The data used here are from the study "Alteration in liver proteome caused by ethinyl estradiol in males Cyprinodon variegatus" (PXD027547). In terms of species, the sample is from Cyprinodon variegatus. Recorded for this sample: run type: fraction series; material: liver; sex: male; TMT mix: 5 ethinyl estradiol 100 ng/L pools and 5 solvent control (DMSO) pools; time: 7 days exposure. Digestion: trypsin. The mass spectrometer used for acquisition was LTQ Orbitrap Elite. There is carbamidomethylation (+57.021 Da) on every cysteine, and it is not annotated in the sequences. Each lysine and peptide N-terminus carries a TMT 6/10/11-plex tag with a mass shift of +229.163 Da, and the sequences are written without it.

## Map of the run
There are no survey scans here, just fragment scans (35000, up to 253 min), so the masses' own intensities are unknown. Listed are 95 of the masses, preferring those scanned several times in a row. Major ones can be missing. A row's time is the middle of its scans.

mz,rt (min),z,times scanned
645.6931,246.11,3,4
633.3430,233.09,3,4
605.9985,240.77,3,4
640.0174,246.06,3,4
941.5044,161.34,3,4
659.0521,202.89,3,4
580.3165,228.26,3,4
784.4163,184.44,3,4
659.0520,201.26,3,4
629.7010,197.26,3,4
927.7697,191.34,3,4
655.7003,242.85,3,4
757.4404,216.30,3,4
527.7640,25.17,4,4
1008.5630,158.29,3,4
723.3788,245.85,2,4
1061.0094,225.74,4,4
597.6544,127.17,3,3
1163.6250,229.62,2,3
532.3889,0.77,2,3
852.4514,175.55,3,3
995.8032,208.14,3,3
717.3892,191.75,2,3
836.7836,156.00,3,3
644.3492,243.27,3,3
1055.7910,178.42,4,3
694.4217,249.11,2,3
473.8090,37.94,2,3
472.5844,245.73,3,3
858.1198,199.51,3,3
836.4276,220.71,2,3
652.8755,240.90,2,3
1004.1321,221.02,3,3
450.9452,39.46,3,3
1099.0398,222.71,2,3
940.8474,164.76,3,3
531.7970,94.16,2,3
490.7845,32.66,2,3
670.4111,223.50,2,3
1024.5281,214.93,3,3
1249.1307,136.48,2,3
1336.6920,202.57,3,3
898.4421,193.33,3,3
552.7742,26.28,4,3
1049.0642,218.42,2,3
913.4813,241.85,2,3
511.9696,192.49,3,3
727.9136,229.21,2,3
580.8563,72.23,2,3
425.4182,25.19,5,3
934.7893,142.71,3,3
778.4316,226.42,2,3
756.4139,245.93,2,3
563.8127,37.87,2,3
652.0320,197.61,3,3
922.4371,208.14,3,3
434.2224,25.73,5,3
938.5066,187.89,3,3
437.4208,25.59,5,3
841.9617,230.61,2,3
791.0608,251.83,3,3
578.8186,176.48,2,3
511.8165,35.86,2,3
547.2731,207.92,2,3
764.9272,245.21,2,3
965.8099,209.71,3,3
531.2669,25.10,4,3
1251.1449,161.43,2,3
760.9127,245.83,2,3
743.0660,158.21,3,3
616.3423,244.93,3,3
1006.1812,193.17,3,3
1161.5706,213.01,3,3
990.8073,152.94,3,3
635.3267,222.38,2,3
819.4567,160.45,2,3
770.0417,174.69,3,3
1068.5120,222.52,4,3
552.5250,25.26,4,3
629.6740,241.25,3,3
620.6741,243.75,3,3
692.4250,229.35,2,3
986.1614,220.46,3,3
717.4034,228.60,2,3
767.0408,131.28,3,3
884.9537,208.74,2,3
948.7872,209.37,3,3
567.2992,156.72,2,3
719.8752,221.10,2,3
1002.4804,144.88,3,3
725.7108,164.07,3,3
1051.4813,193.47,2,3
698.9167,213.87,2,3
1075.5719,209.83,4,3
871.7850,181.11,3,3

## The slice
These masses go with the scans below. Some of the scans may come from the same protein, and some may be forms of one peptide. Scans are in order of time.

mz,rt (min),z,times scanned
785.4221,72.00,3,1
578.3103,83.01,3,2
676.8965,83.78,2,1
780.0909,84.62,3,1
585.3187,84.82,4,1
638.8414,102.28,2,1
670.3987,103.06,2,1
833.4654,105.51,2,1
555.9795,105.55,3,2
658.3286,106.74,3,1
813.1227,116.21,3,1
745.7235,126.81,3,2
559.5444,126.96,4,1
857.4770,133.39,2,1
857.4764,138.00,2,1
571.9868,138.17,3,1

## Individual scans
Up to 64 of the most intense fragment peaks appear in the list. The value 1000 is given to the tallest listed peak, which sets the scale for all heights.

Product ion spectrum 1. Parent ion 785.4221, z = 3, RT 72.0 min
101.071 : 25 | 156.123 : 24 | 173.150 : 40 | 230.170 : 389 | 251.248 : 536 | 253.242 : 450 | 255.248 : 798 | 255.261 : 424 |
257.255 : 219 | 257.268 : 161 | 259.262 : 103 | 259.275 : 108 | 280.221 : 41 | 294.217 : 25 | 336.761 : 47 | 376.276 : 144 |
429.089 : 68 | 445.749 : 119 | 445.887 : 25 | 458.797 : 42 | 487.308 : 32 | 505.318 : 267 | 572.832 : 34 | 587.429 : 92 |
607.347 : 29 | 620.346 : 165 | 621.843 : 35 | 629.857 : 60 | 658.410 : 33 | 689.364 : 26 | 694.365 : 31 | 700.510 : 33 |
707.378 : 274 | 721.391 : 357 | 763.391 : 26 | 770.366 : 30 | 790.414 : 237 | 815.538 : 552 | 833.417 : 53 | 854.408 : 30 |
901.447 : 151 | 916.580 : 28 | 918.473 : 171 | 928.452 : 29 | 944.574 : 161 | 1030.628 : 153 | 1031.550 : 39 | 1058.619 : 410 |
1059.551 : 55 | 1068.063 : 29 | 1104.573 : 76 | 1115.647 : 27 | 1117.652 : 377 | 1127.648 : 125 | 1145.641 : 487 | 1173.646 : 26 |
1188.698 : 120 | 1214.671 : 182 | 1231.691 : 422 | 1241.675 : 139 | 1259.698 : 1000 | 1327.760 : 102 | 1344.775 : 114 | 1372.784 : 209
Best candidate: KLDENSNIQM[Oxidation]SDEK, probability 0.99
Source protein: Cytochrome P450 1A (A0A3Q2CQH2)
Peak annotations: {"101.071": "imm Q", "230.170": "intact tag", "294.217": "b1^2", "376.276": "y1", "487.308": "y2-H2O", "505.318": "y2", "587.429": "b1", "620.346": "y3", "621.843": "b7-NH3^2", "689.364": "y4-H2O", "700.510": "b2", "707.378": "y4", "770.366": "y11^2", "790.414": "y5-CH4SO", "815.538": "b3", "854.408": "y5", "916.580": "a4", "918.473": "y6-CH4SO", "944.574": "b4", "1030.628": "a5", "1031.550": "y7-CH4SO", "1058.619": "b5", "1127.648": "b6-H2O", "1145.641": "b6", "1241.675": "b7-H2O", "1259.698": "b7", "1372.784": "b8"}

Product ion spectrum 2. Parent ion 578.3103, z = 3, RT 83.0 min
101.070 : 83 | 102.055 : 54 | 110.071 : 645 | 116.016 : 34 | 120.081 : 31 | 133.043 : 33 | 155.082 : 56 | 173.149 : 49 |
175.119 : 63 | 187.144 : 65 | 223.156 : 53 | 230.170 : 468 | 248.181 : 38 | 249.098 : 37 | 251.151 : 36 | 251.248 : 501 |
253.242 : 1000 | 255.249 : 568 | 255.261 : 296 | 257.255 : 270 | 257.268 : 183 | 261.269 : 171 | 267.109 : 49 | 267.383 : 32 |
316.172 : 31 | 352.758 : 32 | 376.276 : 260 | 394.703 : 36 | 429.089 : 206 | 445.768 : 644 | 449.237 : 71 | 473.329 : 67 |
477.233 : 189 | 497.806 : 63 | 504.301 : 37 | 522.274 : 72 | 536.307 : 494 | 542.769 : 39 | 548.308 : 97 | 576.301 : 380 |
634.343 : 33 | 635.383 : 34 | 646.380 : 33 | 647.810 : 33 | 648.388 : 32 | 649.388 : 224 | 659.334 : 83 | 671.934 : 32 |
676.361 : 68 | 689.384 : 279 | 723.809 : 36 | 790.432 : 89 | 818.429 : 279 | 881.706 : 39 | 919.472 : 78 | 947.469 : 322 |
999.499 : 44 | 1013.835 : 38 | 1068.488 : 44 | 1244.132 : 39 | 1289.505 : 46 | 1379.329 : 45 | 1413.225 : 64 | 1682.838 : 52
Best candidate: SCVLEEHICK, probability 0.99
Source protein: Cytochrome P450 1A (A0A3Q2CQH2)
Peak annotations: {"102.055": "imm E", "110.071": "imm H", "133.043": "imm C(cam)", "230.170": "intact tag", "376.276": "y1", "449.237": "a2", "477.233": "b2", "536.307": "y2", "542.769": "b7^2", "548.308": "a3", "576.301": "b3", "649.388": "y3", "689.384": "b4", "790.432": "a5", "818.429": "b5", "919.472": "a6", "947.469": "b6"}

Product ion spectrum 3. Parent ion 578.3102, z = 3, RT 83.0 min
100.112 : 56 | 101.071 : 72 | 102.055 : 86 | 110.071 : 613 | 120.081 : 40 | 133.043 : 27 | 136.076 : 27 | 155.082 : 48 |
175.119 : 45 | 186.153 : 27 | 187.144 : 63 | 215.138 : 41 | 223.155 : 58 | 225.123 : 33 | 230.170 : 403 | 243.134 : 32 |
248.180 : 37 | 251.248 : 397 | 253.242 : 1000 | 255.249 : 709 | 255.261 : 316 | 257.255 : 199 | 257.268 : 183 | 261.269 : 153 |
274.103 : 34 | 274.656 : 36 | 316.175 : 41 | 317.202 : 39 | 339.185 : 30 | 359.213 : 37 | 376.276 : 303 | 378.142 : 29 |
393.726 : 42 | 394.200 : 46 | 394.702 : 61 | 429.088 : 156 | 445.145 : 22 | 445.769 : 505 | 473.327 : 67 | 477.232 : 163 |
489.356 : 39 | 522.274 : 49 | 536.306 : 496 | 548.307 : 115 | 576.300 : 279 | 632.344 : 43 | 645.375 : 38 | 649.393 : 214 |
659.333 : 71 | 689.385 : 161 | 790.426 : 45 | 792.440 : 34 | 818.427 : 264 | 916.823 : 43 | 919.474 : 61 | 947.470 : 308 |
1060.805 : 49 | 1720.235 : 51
Same precursor as scan 2 and at about the same time. The peaks in common include scan 2's b2, b3, b4, b5, b6, y1, y2 and y3.
Best candidate: SCVLEEHICK, probability 0.99
Source protein: Cytochrome P450 1A (A0A3Q2CQH2)
Peak annotations: {"102.055": "imm E", "110.071": "imm H", "133.043": "imm C(cam)", "230.170": "intact tag", "317.202": "b1", "376.276": "y1", "393.726": "y4^2", "477.232": "b2", "536.306": "y2", "548.307": "a3", "576.300": "b3", "649.393": "y3", "689.385": "b4", "818.427": "b5", "919.474": "a6", "947.470": "b6"}

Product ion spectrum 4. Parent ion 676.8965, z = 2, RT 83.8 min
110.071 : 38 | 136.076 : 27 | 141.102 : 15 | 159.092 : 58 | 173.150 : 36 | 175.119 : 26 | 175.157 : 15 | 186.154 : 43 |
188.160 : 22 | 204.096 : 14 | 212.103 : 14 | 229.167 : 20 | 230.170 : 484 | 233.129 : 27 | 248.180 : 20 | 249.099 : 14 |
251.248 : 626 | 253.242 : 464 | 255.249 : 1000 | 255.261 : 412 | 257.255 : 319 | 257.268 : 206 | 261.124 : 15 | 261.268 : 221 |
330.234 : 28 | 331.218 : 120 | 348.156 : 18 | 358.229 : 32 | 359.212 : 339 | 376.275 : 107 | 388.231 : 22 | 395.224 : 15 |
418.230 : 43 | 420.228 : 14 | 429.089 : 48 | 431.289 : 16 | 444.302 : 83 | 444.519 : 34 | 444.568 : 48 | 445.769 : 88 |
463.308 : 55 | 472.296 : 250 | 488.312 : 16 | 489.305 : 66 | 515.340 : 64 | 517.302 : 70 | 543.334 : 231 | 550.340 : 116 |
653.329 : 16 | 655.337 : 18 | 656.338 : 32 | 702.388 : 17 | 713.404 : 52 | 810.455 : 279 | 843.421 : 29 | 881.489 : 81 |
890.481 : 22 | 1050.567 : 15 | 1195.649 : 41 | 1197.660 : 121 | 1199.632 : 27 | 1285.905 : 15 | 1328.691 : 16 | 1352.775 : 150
Best candidate: ELAPYSSK, probability 0.99
Source protein: Calpain-1 catalytic subunit (A0A3Q2FZS6)
Peak annotations: {"136.076": "imm Y", "230.170": "intact tag", "331.218": "a1", "348.156": "PYS internal", "359.212": "b1", "376.275": "y1", "444.302": "a2", "463.308": "y2", "472.296": "b2", "515.340": "a3", "543.334": "b3", "550.340": "y3", "713.404": "y4", "810.455": "y5", "881.489": "y6", "890.481": "b6", "1352.775": "parent"}

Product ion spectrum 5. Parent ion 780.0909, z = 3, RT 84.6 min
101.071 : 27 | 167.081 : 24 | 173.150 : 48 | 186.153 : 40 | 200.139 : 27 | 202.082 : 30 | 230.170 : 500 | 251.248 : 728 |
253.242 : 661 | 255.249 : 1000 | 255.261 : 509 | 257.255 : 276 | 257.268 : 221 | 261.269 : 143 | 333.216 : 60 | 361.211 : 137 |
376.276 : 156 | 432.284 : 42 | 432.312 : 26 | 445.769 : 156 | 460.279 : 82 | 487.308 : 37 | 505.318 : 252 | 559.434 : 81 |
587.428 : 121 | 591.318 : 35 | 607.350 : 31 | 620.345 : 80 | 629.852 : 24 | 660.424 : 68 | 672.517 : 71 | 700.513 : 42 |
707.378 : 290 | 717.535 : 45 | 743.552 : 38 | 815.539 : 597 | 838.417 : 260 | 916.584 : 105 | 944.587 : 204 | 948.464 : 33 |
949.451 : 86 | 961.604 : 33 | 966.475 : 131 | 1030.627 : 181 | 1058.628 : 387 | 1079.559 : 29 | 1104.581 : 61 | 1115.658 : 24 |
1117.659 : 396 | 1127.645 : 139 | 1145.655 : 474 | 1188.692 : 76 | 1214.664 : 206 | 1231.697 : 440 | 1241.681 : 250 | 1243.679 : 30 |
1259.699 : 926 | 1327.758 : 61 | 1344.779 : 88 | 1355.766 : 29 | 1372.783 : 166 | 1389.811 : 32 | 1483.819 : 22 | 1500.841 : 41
Relative to scan 1, this peptide measures about 15.99 Da lighter. The peaks in common include scan 1's b5, b6, b7, b8, y1, y2, y3 and y4. Shifted by that mass: that scan's y5 to 838.417.
Best candidate: KLDENSNIQMSDEK, probability 0.99
Source protein: Cytochrome P450 1A (A0A3Q2CQH2)
Peak annotations: {"101.071": "imm Q", "202.082": "NS internal", "230.170": "intact tag", "376.276": "y1", "487.308": "y2-H2O", "505.318": "y2", "559.434": "a1", "587.428": "b1", "620.345": "y3", "672.517": "a2", "700.513": "b2", "707.378": "y4", "815.539": "b3", "838.417": "y5", "916.584": "a4", "944.587": "b4", "948.464": "y6-H2O", "949.451": "y6-NH3", "966.475": "y6", "1030.627": "a5", "1058.628": "b5", "1079.559": "y7", "1117.659": "a6", "1127.645": "b6-H2O", "1145.655": "b6", "1231.697": "a7", "1241.681": "b7-H2O", "1259.699": "b7", "1355.766": "b8-NH3", "1372.783": "b8", "1483.819": "b9-NH3", "1500.841": "b9"}

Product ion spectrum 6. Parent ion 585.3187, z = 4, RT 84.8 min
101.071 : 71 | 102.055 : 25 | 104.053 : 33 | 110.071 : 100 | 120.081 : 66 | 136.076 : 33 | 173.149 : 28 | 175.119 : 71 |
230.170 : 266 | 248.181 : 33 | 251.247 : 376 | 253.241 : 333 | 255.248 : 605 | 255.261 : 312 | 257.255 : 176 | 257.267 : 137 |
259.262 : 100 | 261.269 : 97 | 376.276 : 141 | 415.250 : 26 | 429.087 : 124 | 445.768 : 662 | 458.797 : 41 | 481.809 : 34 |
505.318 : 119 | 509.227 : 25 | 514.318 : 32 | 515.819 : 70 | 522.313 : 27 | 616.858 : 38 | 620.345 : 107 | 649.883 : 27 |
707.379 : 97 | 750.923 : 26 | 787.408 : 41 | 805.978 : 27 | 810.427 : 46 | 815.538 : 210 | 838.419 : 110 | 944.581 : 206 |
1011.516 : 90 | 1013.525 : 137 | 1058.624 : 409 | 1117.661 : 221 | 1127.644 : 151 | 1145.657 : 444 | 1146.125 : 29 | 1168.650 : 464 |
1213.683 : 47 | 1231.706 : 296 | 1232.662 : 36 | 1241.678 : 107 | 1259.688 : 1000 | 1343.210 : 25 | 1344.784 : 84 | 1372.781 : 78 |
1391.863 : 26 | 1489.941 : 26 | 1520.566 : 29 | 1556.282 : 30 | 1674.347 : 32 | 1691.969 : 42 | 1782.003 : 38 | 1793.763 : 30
Same neutral mass as scan 5, at another charge and at about the same time. Recurring here: scan 5's b5, b6, b8, y1, y2, y3, y4 and y5.
Best candidate: KLDENSNIQMSDEK, probability 0.99
Source protein: Cytochrome P450 1A (A0A3Q2CQH2)
Peak annotations: {"101.071": "imm Q", "102.055": "imm E", "104.053": "imm M", "230.170": "intact tag", "376.276": "y1", "505.318": "y2", "620.345": "y3", "707.379": "y4", "750.923": "b9^2", "815.538": "b3", "838.419": "y5", "944.581": "b4", "1058.624": "b5", "1117.661": "a6", "1127.644": "b6-H2O", "1145.657": "b6", "1241.678": "b7-H2O", "1344.784": "a8", "1372.781": "b8"}

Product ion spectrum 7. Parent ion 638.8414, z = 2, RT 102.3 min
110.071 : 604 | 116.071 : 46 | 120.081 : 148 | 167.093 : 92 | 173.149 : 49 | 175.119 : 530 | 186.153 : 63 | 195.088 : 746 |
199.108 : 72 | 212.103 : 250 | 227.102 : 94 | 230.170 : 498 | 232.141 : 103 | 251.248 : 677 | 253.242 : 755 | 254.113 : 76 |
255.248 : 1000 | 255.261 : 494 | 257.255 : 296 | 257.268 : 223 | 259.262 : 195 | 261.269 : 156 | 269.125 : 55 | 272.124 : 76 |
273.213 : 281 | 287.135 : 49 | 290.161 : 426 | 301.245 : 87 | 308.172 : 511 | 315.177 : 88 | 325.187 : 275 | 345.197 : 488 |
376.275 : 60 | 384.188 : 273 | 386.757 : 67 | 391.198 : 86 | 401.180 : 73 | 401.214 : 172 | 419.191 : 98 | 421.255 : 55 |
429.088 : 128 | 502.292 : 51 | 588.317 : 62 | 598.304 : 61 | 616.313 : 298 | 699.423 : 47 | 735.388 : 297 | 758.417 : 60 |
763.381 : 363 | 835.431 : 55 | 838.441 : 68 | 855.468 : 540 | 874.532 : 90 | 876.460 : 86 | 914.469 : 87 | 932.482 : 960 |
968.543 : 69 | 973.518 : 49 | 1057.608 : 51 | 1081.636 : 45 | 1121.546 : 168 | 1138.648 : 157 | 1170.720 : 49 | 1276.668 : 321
Best candidate: DPSSFIPER, probability 0.99
Source protein: Cytochrome P450 1A (A0A3Q2CQH2)
Peak annotations: {"120.081": "imm F", "175.119": "y1", "230.170": "intact tag", "254.113": "PSS-H2O internal", "272.124": "PSS internal", "287.135": "y2-NH3", "345.197": "b1", "384.188": "y3-NH3", "401.214": "y3", "419.191": "PSSF internal", "588.317": "a4", "598.304": "b4-H2O", "616.313": "b4", "735.388": "a5", "763.381": "b5", "835.431": "y7", "876.460": "b6", "914.469": "y8-H2O", "932.482": "y8", "973.518": "b7", "1276.668": "parent"}

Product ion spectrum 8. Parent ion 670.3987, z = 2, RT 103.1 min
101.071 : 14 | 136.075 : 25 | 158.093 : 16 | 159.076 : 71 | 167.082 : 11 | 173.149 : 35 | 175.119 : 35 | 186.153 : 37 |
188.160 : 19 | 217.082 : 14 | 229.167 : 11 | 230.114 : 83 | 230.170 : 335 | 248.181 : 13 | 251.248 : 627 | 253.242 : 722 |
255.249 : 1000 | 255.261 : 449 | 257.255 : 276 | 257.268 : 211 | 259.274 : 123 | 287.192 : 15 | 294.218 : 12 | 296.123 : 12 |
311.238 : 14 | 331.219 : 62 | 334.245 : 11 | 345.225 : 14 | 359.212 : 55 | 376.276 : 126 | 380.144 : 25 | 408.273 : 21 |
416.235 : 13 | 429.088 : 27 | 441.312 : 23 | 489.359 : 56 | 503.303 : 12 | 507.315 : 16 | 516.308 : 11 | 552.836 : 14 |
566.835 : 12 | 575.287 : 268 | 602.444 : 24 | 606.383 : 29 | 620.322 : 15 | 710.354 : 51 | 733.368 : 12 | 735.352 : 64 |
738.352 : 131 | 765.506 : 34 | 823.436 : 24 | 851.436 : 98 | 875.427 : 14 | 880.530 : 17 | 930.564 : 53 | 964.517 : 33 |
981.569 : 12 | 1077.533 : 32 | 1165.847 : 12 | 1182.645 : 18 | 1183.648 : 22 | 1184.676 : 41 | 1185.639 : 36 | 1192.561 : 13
Best candidate: ETDYLIK, probability 0.99
Source protein: Cytochrome P450 1A (A0A3Q2CQH2)
Peak annotations: {"136.075": "imm Y", "230.170": "intact tag", "331.219": "a1", "359.212": "b1", "376.276": "y1", "489.359": "y2", "575.287": "b3", "602.444": "y3", "710.354": "a4", "738.352": "b4", "765.506": "y4", "823.436": "a5", "851.436": "b5", "880.530": "y5", "964.517": "b6"}

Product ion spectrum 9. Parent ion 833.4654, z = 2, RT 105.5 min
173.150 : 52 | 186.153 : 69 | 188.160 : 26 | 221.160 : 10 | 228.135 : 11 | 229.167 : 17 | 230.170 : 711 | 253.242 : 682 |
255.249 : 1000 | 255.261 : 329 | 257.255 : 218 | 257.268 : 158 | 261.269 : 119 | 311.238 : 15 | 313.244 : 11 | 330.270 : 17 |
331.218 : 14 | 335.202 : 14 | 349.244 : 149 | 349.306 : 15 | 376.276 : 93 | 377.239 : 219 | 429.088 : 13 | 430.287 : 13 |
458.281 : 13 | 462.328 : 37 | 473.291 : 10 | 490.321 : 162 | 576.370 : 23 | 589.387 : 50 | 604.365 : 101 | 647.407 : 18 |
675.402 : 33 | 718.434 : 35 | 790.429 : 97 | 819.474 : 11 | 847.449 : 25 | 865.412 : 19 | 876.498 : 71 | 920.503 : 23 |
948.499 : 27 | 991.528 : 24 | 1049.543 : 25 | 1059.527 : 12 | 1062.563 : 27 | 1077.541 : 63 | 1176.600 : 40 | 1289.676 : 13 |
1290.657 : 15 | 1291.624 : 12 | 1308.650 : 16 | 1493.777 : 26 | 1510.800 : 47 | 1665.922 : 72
Best candidate: FLNADGTEVNK, probability 0.99
Source protein: Cytochrome P450 1A (A0A3Q2CQH2)
Peak annotations: {"230.170": "intact tag", "349.244": "a1", "376.276": "y1", "377.239": "b1", "462.328": "a2", "473.291": "y2-NH3", "490.321": "b2", "576.370": "a3", "589.387": "y3", "604.365": "b3", "647.407": "a4", "675.402": "b4", "718.434": "y4", "790.429": "b5", "819.474": "y5", "847.449": "b6", "876.498": "y6", "920.503": "a7", "948.499": "b7", "991.528": "y7", "1049.543": "a8", "1059.527": "b8-H2O", "1062.563": "y8", "1077.541": "b8", "1176.600": "b9", "1290.657": "b10", "1665.922": "parent"}

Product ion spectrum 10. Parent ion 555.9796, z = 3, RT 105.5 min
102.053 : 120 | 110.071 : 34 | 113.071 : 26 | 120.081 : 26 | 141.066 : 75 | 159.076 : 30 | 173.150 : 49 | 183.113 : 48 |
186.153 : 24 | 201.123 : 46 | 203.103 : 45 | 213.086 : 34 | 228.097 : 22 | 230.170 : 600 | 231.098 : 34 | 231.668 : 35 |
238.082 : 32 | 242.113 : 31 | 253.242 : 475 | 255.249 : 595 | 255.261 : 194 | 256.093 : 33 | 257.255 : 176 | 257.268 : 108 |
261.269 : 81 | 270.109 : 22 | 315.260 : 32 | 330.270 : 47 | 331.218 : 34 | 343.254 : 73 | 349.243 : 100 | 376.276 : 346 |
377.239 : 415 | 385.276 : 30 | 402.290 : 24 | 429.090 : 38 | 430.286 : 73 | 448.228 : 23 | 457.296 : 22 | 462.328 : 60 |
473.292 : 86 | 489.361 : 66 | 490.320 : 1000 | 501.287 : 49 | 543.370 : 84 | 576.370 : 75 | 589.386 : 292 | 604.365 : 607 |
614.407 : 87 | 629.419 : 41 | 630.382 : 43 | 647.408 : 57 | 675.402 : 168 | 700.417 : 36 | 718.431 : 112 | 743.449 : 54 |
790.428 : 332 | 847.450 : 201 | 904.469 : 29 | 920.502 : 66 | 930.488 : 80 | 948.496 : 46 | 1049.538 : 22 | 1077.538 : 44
The same neutral mass as scan 9, in a different charge state and at about the same time. Recurring here: that scan's b4, b5, b6, b7, b8, y1, y3 and y4.
Best candidate: FLNADGTEVNK, probability 0.99
Source protein: Cytochrome P450 1A (A0A3Q2CQH2)
Peak annotations: {"102.053": "imm E", "120.081": "imm F", "141.066": "GT-H2O internal", "159.076": "GT internal", "203.103": "TE-CO internal", "213.086": "TE-H2O internal", "230.170": "intact tag", "231.098": "TE internal", "349.243": "a1", "376.276": "y1", "377.239": "b1", "462.328": "a2", "473.292": "y2-NH3", "490.320": "b2", "576.370": "a3", "589.386": "y3", "604.365": "b3", "647.408": "a4", "675.402": "b4", "700.417": "y4-H2O", "718.431": "y4", "790.428": "b5", "847.450": "b6", "920.502": "a7", "930.488": "b7-H2O", "948.496": "b7", "1077.538": "b8"}

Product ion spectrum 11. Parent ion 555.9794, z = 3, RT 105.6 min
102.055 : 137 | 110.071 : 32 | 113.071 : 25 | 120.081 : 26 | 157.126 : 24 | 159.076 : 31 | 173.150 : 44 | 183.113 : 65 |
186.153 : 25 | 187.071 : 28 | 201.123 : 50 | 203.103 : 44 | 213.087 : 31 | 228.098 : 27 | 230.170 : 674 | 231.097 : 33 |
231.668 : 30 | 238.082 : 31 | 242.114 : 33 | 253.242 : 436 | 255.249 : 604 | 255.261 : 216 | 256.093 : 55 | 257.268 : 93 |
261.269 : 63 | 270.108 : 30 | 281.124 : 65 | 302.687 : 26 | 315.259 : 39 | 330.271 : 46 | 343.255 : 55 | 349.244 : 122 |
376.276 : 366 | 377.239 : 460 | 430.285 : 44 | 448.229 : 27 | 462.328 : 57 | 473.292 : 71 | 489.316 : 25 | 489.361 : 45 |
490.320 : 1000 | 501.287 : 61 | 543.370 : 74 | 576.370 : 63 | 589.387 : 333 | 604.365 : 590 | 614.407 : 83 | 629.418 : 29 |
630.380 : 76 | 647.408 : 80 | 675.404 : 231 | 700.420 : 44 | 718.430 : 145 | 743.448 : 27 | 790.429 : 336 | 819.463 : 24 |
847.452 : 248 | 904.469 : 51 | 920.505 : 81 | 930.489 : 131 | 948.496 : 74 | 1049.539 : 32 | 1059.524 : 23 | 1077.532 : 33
Same neutral mass as scan 9, in a different charge state and at about the same time. Recurring here: that scan's b4, b5, b6, b7, b8, y1, y3 and y4.
Best candidate: FLNADGTEVNK, probability 0.99
Source protein: Cytochrome P450 1A (A0A3Q2CQH2)
Peak annotations: {"102.055": "imm E", "120.081": "imm F", "159.076": "GT internal", "187.071": "AD internal", "203.103": "TE-CO internal", "213.087": "TE-H2O internal", "230.170": "intact tag", "231.097": "TE internal", "349.244": "a1", "376.276": "y1", "377.239": "b1", "462.328": "a2", "473.292": "y2-NH3", "490.320": "b2", "576.370": "a3", "589.387": "y3", "604.365": "b3", "647.408": "a4", "675.404": "b4", "700.420": "y4-H2O", "718.430": "y4", "790.429": "b5", "847.452": "b6", "920.505": "a7", "930.489": "b7-H2O", "948.496": "b7", "1049.539": "a8", "1059.524": "b8-H2O", "1077.532": "b8"}

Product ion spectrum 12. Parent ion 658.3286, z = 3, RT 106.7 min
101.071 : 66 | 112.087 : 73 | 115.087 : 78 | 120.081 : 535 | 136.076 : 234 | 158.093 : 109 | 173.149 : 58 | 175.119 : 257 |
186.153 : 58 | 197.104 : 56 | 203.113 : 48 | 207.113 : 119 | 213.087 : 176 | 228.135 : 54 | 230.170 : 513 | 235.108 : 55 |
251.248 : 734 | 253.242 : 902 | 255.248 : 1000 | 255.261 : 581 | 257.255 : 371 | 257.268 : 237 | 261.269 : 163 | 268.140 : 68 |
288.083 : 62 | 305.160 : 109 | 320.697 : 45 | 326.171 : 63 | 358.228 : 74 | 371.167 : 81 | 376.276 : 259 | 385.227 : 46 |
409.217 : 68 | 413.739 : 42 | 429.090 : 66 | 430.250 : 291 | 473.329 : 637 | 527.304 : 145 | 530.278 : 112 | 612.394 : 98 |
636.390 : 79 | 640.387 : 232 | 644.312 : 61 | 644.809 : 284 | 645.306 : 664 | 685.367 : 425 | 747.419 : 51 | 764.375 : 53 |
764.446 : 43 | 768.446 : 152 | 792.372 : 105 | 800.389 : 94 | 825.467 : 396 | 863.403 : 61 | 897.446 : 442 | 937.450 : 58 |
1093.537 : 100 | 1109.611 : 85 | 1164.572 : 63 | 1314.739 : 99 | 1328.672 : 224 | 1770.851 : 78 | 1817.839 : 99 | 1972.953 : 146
Best candidate: QGDDFAGRPDLYSFR, probability 0.99
Source protein: Cytochrome P450 1A (A0A3Q2CQH2)
Peak annotations: {"101.071": "imm Q", "112.087": "imm R-NH3", "120.081": "imm F", "136.076": "imm Y", "158.093": "y1-NH3", "175.119": "y1", "230.170": "intact tag", "288.083": "GDD internal", "305.160": "y2-NH3", "326.171": "PDL internal", "358.228": "b1", "409.217": "y3", "530.278": "b3", "644.809": "b10^2", "645.306": "b4", "685.367": "y5", "764.375": "a5", "792.372": "b5", "800.389": "y6", "863.403": "b6", "897.446": "y7", "1093.537": "y9-NH3", "1164.572": "y10-NH3", "1328.672": "y11"}

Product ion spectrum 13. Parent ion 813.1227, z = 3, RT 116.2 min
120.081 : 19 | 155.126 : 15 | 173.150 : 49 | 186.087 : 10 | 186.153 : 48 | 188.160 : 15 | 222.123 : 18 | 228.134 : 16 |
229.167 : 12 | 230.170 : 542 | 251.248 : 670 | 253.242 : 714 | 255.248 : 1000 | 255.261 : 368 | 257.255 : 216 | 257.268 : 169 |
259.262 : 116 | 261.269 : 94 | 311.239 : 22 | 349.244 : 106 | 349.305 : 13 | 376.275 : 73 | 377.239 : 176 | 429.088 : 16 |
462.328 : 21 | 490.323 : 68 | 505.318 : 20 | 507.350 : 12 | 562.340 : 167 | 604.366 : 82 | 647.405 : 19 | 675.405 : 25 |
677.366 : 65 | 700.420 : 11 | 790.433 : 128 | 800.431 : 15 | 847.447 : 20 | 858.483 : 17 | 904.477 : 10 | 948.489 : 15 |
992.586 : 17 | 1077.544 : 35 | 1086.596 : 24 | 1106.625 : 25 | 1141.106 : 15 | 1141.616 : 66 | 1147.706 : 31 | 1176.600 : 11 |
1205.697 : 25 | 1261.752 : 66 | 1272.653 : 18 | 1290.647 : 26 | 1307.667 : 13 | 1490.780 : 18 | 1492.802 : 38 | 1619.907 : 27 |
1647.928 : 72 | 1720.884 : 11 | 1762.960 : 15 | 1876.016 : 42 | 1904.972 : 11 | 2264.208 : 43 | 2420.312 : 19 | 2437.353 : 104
Relative to scan 10, the neutral mass is about 771.43 Da heavier. Recurring here: scan 10's b2, b3, b4, b5, b6, b7, b8 and y1.
Best candidate: FLNADGTEVNKLDGEK, probability 0.99
Source protein: Cytochrome P450 1A (A0A3Q2CQH2)
Peak annotations: {"120.081": "imm F", "230.170": "intact tag", "349.244": "a1", "376.275": "y1", "377.239": "b1", "462.328": "a2", "490.323": "b2", "505.318": "y2", "562.340": "y3", "604.366": "b3", "647.405": "a4", "675.405": "b4", "677.366": "y4", "700.420": "EVNK internal", "790.433": "b5", "847.447": "b6", "948.489": "b7", "1077.544": "b8", "1147.706": "y6", "1176.600": "b9", "1261.752": "y7", "1272.653": "b10-H2O", "1290.647": "b10", "1619.907": "a11", "1647.928": "b11", "1762.960": "y12", "1876.016": "b13", "2437.353": "parent"}

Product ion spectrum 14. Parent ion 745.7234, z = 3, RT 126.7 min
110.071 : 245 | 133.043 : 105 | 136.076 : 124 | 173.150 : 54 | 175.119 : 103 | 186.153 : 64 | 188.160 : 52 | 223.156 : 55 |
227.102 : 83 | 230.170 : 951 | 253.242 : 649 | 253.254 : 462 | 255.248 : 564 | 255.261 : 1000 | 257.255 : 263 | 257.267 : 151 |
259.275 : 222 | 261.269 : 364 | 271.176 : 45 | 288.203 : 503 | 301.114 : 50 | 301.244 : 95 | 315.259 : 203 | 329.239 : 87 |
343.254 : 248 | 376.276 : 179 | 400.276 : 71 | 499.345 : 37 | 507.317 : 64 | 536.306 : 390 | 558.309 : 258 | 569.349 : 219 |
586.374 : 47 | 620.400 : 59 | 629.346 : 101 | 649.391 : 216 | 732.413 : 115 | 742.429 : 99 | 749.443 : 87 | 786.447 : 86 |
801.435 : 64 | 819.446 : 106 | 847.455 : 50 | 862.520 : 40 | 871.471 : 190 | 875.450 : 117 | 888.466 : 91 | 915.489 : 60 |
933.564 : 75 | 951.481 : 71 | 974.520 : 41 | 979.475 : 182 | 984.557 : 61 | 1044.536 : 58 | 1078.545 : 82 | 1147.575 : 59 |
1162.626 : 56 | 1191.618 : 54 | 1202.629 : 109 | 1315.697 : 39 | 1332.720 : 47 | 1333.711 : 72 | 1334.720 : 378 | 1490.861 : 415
Against scan 2, this peptide measures about 502.24 Da heavier. Recurring here: that scan's y1, y2 and y3. Shifted by that mass: scan 2's b2 to 979.475 (b6 here), b3 to 1078.545 (b7 here), b4 to 1191.618 (b8 here).
Best candidate: LPEYSCVLEEHICK, probability 0.99
Source protein: Cytochrome P450 1A (A0A3Q2CQH2)
Peak annotations: {"110.071": "imm H", "133.043": "imm C(cam)", "136.076": "imm Y", "230.170": "intact tag", "315.259": "a1", "343.254": "b1", "376.276": "y1", "536.306": "y2", "569.349": "b3", "649.391": "y3", "732.413": "b4", "786.447": "y4", "801.435": "b5-H2O", "819.446": "b5", "915.489": "y5", "951.481": "a6", "979.475": "b6", "1044.536": "y6", "1078.545": "b7", "1191.618": "b8"}

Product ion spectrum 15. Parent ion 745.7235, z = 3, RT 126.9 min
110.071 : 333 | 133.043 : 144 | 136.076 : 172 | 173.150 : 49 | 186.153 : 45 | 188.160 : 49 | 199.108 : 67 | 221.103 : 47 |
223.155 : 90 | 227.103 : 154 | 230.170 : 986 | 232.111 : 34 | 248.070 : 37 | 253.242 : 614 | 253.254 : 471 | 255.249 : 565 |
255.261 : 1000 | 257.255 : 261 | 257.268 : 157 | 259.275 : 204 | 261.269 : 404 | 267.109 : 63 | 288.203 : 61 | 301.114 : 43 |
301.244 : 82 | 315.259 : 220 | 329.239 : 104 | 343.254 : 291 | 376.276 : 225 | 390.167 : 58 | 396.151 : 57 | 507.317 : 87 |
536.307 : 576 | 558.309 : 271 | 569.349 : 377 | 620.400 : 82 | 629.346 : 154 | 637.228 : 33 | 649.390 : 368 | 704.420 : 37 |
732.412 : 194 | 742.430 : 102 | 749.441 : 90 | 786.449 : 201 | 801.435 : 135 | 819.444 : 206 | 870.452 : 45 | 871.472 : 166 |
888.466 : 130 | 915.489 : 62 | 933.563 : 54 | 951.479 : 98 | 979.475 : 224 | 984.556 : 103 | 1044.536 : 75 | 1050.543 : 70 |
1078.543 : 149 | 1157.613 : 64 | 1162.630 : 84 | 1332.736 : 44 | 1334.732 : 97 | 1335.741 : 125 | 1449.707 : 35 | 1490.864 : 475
Same precursor as scan 14 and at about the same time. Shared peaks include scan 14's b6, b7, y1, y2, y3, y4, y5 and y6.
Best candidate: LPEYSCVLEEHICK, probability 0.99
Source protein: Cytochrome P450 1A (A0A3Q2CQH2)
Peak annotations: {"110.071": "imm H", "133.043": "imm C(cam)", "136.076": "imm Y", "230.170": "intact tag", "315.259": "a1", "343.254": "b1", "376.276": "y1", "390.167": "PEY internal", "396.151": "EEH internal", "536.307": "y2", "569.349": "b3", "637.228": "PEYSC internal", "649.390": "y3", "704.420": "a4", "732.412": "b4", "786.449": "y4", "801.435": "b5-H2O", "819.444": "b5", "915.489": "y5", "951.479": "a6", "979.475": "b6", "1044.536": "y6", "1050.543": "a7", "1078.543": "b7", "1157.613": "y7", "1449.707": "b10"}

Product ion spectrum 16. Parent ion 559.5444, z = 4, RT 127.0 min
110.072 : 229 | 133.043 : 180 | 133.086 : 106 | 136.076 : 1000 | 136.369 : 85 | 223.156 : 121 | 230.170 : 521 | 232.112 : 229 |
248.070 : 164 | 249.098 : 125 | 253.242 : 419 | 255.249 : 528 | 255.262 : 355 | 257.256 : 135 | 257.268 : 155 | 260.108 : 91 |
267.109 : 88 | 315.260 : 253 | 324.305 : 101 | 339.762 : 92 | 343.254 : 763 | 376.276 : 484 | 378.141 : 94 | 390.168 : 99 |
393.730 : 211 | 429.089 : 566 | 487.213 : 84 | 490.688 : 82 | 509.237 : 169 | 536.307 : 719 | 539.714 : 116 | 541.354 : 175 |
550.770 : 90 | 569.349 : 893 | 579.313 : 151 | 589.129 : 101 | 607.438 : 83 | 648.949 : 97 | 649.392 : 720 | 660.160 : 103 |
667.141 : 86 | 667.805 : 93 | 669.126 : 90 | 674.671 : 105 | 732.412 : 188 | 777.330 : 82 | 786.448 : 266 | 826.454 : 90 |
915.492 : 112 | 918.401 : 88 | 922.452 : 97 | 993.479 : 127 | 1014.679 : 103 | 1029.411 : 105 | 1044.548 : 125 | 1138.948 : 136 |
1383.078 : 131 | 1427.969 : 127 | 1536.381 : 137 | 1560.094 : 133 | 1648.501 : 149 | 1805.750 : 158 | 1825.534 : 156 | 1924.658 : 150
The same neutral mass as scan 14, in a different charge state and at about the same time. The peaks in common include that scan's b1, b3, b4, y1, y2, y3, y4 and y5.
Best candidate: LPEYSCVLEEHICK, probability 0.99
Source protein: Cytochrome P450 1A (A0A3Q2CQH2)
Peak annotations: {"110.072": "imm H", "133.043": "imm C(cam)", "136.076": "imm Y", "230.170": "intact tag", "232.112": "CV-CO internal", "248.070": "SC internal", "249.098": "EH-H2O internal", "260.108": "CV internal", "267.109": "EH internal", "315.260": "a1", "343.254": "b1", "376.276": "y1", "390.168": "PEY internal", "393.730": "y4^2", "509.237": "LEEH internal", "536.307": "y2", "541.354": "a3", "569.349": "b3", "579.313": "y7^2", "649.392": "y3", "732.412": "b4", "786.448": "y4", "915.492": "y5"}

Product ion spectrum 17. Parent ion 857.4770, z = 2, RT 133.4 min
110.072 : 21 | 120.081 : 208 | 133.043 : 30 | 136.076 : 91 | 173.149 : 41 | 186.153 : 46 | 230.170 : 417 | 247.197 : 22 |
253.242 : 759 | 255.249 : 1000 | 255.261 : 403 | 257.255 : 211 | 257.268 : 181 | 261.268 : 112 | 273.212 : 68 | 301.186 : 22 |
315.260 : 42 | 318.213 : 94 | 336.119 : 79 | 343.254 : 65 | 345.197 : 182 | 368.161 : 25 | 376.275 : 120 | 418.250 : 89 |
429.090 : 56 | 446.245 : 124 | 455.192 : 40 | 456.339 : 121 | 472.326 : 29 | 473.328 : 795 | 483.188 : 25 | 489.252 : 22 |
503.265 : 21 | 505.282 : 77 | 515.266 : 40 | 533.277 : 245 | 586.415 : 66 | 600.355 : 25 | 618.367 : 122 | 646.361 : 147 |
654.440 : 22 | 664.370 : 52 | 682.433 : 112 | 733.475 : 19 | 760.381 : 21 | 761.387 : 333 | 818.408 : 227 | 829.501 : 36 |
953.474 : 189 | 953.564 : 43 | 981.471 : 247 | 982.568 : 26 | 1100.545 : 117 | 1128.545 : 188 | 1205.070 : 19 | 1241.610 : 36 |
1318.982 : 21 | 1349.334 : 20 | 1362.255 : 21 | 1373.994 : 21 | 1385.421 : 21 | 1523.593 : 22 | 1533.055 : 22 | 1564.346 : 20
Best candidate: DTSLN[Deamidated]GYFIPK, probability 0.99
Source protein: Cytochrome P450 1A (A0A3Q2CQH2)
Peak annotations: {"120.081": "imm F", "136.076": "imm Y", "230.170": "intact tag", "336.119": "N[Deamidated]GY internal", "345.197": "b1", "368.161": "GYF internal", "376.275": "y1", "418.250": "a2", "446.245": "b2", "473.328": "y2", "483.188": "N[Deamidated]GYF internal", "505.282": "a3", "515.266": "b3-H2O", "533.277": "b3", "586.415": "y3", "618.367": "a4", "646.361": "b4", "733.475": "y4", "761.387": "b5", "818.408": "b6", "953.474": "a7", "953.564": "y6", "981.471": "b7", "1100.545": "a8", "1128.545": "b8"}

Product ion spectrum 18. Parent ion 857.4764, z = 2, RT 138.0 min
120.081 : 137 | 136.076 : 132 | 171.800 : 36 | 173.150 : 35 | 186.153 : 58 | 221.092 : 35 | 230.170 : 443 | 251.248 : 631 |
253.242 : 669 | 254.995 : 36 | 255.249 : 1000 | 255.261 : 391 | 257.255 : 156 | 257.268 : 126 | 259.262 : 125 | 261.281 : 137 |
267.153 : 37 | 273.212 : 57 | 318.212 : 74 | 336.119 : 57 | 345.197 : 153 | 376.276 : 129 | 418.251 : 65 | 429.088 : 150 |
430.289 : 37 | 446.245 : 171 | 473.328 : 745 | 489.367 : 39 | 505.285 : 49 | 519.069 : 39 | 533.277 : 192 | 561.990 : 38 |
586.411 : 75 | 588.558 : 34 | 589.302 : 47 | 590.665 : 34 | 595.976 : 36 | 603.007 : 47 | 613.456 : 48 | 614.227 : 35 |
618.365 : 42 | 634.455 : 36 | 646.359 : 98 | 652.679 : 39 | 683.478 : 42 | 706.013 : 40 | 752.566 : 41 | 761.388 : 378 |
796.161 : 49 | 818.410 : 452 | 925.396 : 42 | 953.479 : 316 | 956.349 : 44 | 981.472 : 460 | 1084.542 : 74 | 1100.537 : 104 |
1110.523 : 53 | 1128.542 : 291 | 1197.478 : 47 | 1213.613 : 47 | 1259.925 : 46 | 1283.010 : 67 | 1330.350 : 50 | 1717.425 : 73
The same precursor as scan 17, but 5 min later. Recurring here: scan 17's b4, b5, b6, b7, b8, y1, y2 and y3.
Best candidate: DTSLN[Deamidated]GYFIPK, probability 0.99
Source protein: Cytochrome P450 1A (A0A3Q2CQH2)
Peak annotations: {"120.081": "imm F", "136.076": "imm Y", "230.170": "intact tag", "336.119": "N[Deamidated]GY internal", "345.197": "b1", "376.276": "y1", "418.251": "a2", "446.245": "b2", "473.328": "y2", "505.285": "a3", "533.277": "b3", "586.411": "y3", "618.365": "a4", "646.359": "b4", "761.388": "b5", "818.410": "b6", "953.479": "a7", "981.472": "b7", "1110.523": "b8-H2O", "1128.542": "b8"}

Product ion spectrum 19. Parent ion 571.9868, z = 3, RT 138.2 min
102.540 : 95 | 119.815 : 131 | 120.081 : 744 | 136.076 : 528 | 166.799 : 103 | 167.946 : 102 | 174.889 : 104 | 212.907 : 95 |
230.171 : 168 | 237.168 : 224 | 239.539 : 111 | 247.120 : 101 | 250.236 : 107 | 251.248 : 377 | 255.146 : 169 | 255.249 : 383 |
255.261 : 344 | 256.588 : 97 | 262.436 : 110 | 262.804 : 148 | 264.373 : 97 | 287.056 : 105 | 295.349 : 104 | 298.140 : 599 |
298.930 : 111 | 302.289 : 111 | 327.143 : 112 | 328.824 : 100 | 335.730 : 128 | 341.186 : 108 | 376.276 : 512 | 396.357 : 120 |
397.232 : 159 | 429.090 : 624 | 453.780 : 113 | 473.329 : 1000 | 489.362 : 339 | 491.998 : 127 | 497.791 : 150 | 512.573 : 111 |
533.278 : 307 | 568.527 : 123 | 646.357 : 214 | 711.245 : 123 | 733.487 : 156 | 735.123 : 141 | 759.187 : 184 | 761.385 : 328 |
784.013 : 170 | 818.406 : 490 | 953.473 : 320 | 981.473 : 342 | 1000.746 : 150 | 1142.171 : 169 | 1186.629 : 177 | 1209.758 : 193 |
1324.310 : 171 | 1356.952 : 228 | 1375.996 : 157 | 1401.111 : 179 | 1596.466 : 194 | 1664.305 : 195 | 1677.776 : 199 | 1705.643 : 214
The same neutral mass as scan 18, in a different charge state and at about the same time. Recurring here: scan 18's b3, b4, b5, b6, b7, y1 and y2.
Best candidate: DTSLN[Deamidated]GYFIPK, probability 0.99
Source protein: Cytochrome P450 1A (A0A3Q2CQH2)
Peak annotations: {"120.081": "imm F", "136.076": "imm Y", "230.171": "intact tag", "237.168": "y2^2", "376.276": "y1", "473.329": "y2", "533.278": "b3", "646.357": "b4", "733.487": "y4", "761.385": "b5", "818.406": "b6", "953.473": "a7", "981.473": "b7"}

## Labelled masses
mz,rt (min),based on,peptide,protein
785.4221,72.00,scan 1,KLDENSNIQM[Oxidation]SDEK,Cytochrome P450 1A (A0A3Q2CQH2)
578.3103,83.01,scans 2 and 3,SCVLEEHICK,Cytochrome P450 1A (A0A3Q2CQH2)
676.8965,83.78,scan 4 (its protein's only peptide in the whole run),ELAPYSSK,Calpain-1 catalytic subunit (A0A3Q2FZS6) (rests on one peptide)
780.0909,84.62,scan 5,KLDENSNIQMSDEK,Cytochrome P450 1A (A0A3Q2CQH2)
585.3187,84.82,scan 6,KLDENSNIQMSDEK,Cytochrome P450 1A (A0A3Q2CQH2)
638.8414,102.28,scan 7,DPSSFIPER,Cytochrome P450 1A (A0A3Q2CQH2)
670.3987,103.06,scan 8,ETDYLIK,Cytochrome P450 1A (A0A3Q2CQH2)
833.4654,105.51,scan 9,FLNADGTEVNK,Cytochrome P450 1A (A0A3Q2CQH2)
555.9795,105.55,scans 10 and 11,FLNADGTEVNK,Cytochrome P450 1A (A0A3Q2CQH2)
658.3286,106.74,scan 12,QGDDFAGRPDLYSFR,Cytochrome P450 1A (A0A3Q2CQH2)
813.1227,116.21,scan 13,FLNADGTEVNKLDGEK,Cytochrome P450 1A (A0A3Q2CQH2)
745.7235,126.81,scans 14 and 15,LPEYSCVLEEHICK,Cytochrome P450 1A (A0A3Q2CQH2)
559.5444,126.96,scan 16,LPEYSCVLEEHICK,Cytochrome P450 1A (A0A3Q2CQH2)
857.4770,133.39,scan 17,DTSLN[Deamidated]GYFIPK,Cytochrome P450 1A (A0A3Q2CQH2)
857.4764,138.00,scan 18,DTSLN[Deamidated]GYFIPK,Cytochrome P450 1A (A0A3Q2CQH2)
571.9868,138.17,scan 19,DTSLN[Deamidated]GYFIPK,Cytochrome P450 1A (A0A3Q2CQH2)

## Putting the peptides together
- Scans 1, 2, 3, 5, 6, 7, 8, 9, 10, 11, 12, 13, 14, 15, 16, 17, 18 and 19: 9 peptides of Cytochrome P450 1A (A0A3Q2CQH2). These scans cover residues 104-118, 157-177, 298-311, 398-408 and 428-452 of its 521 residues.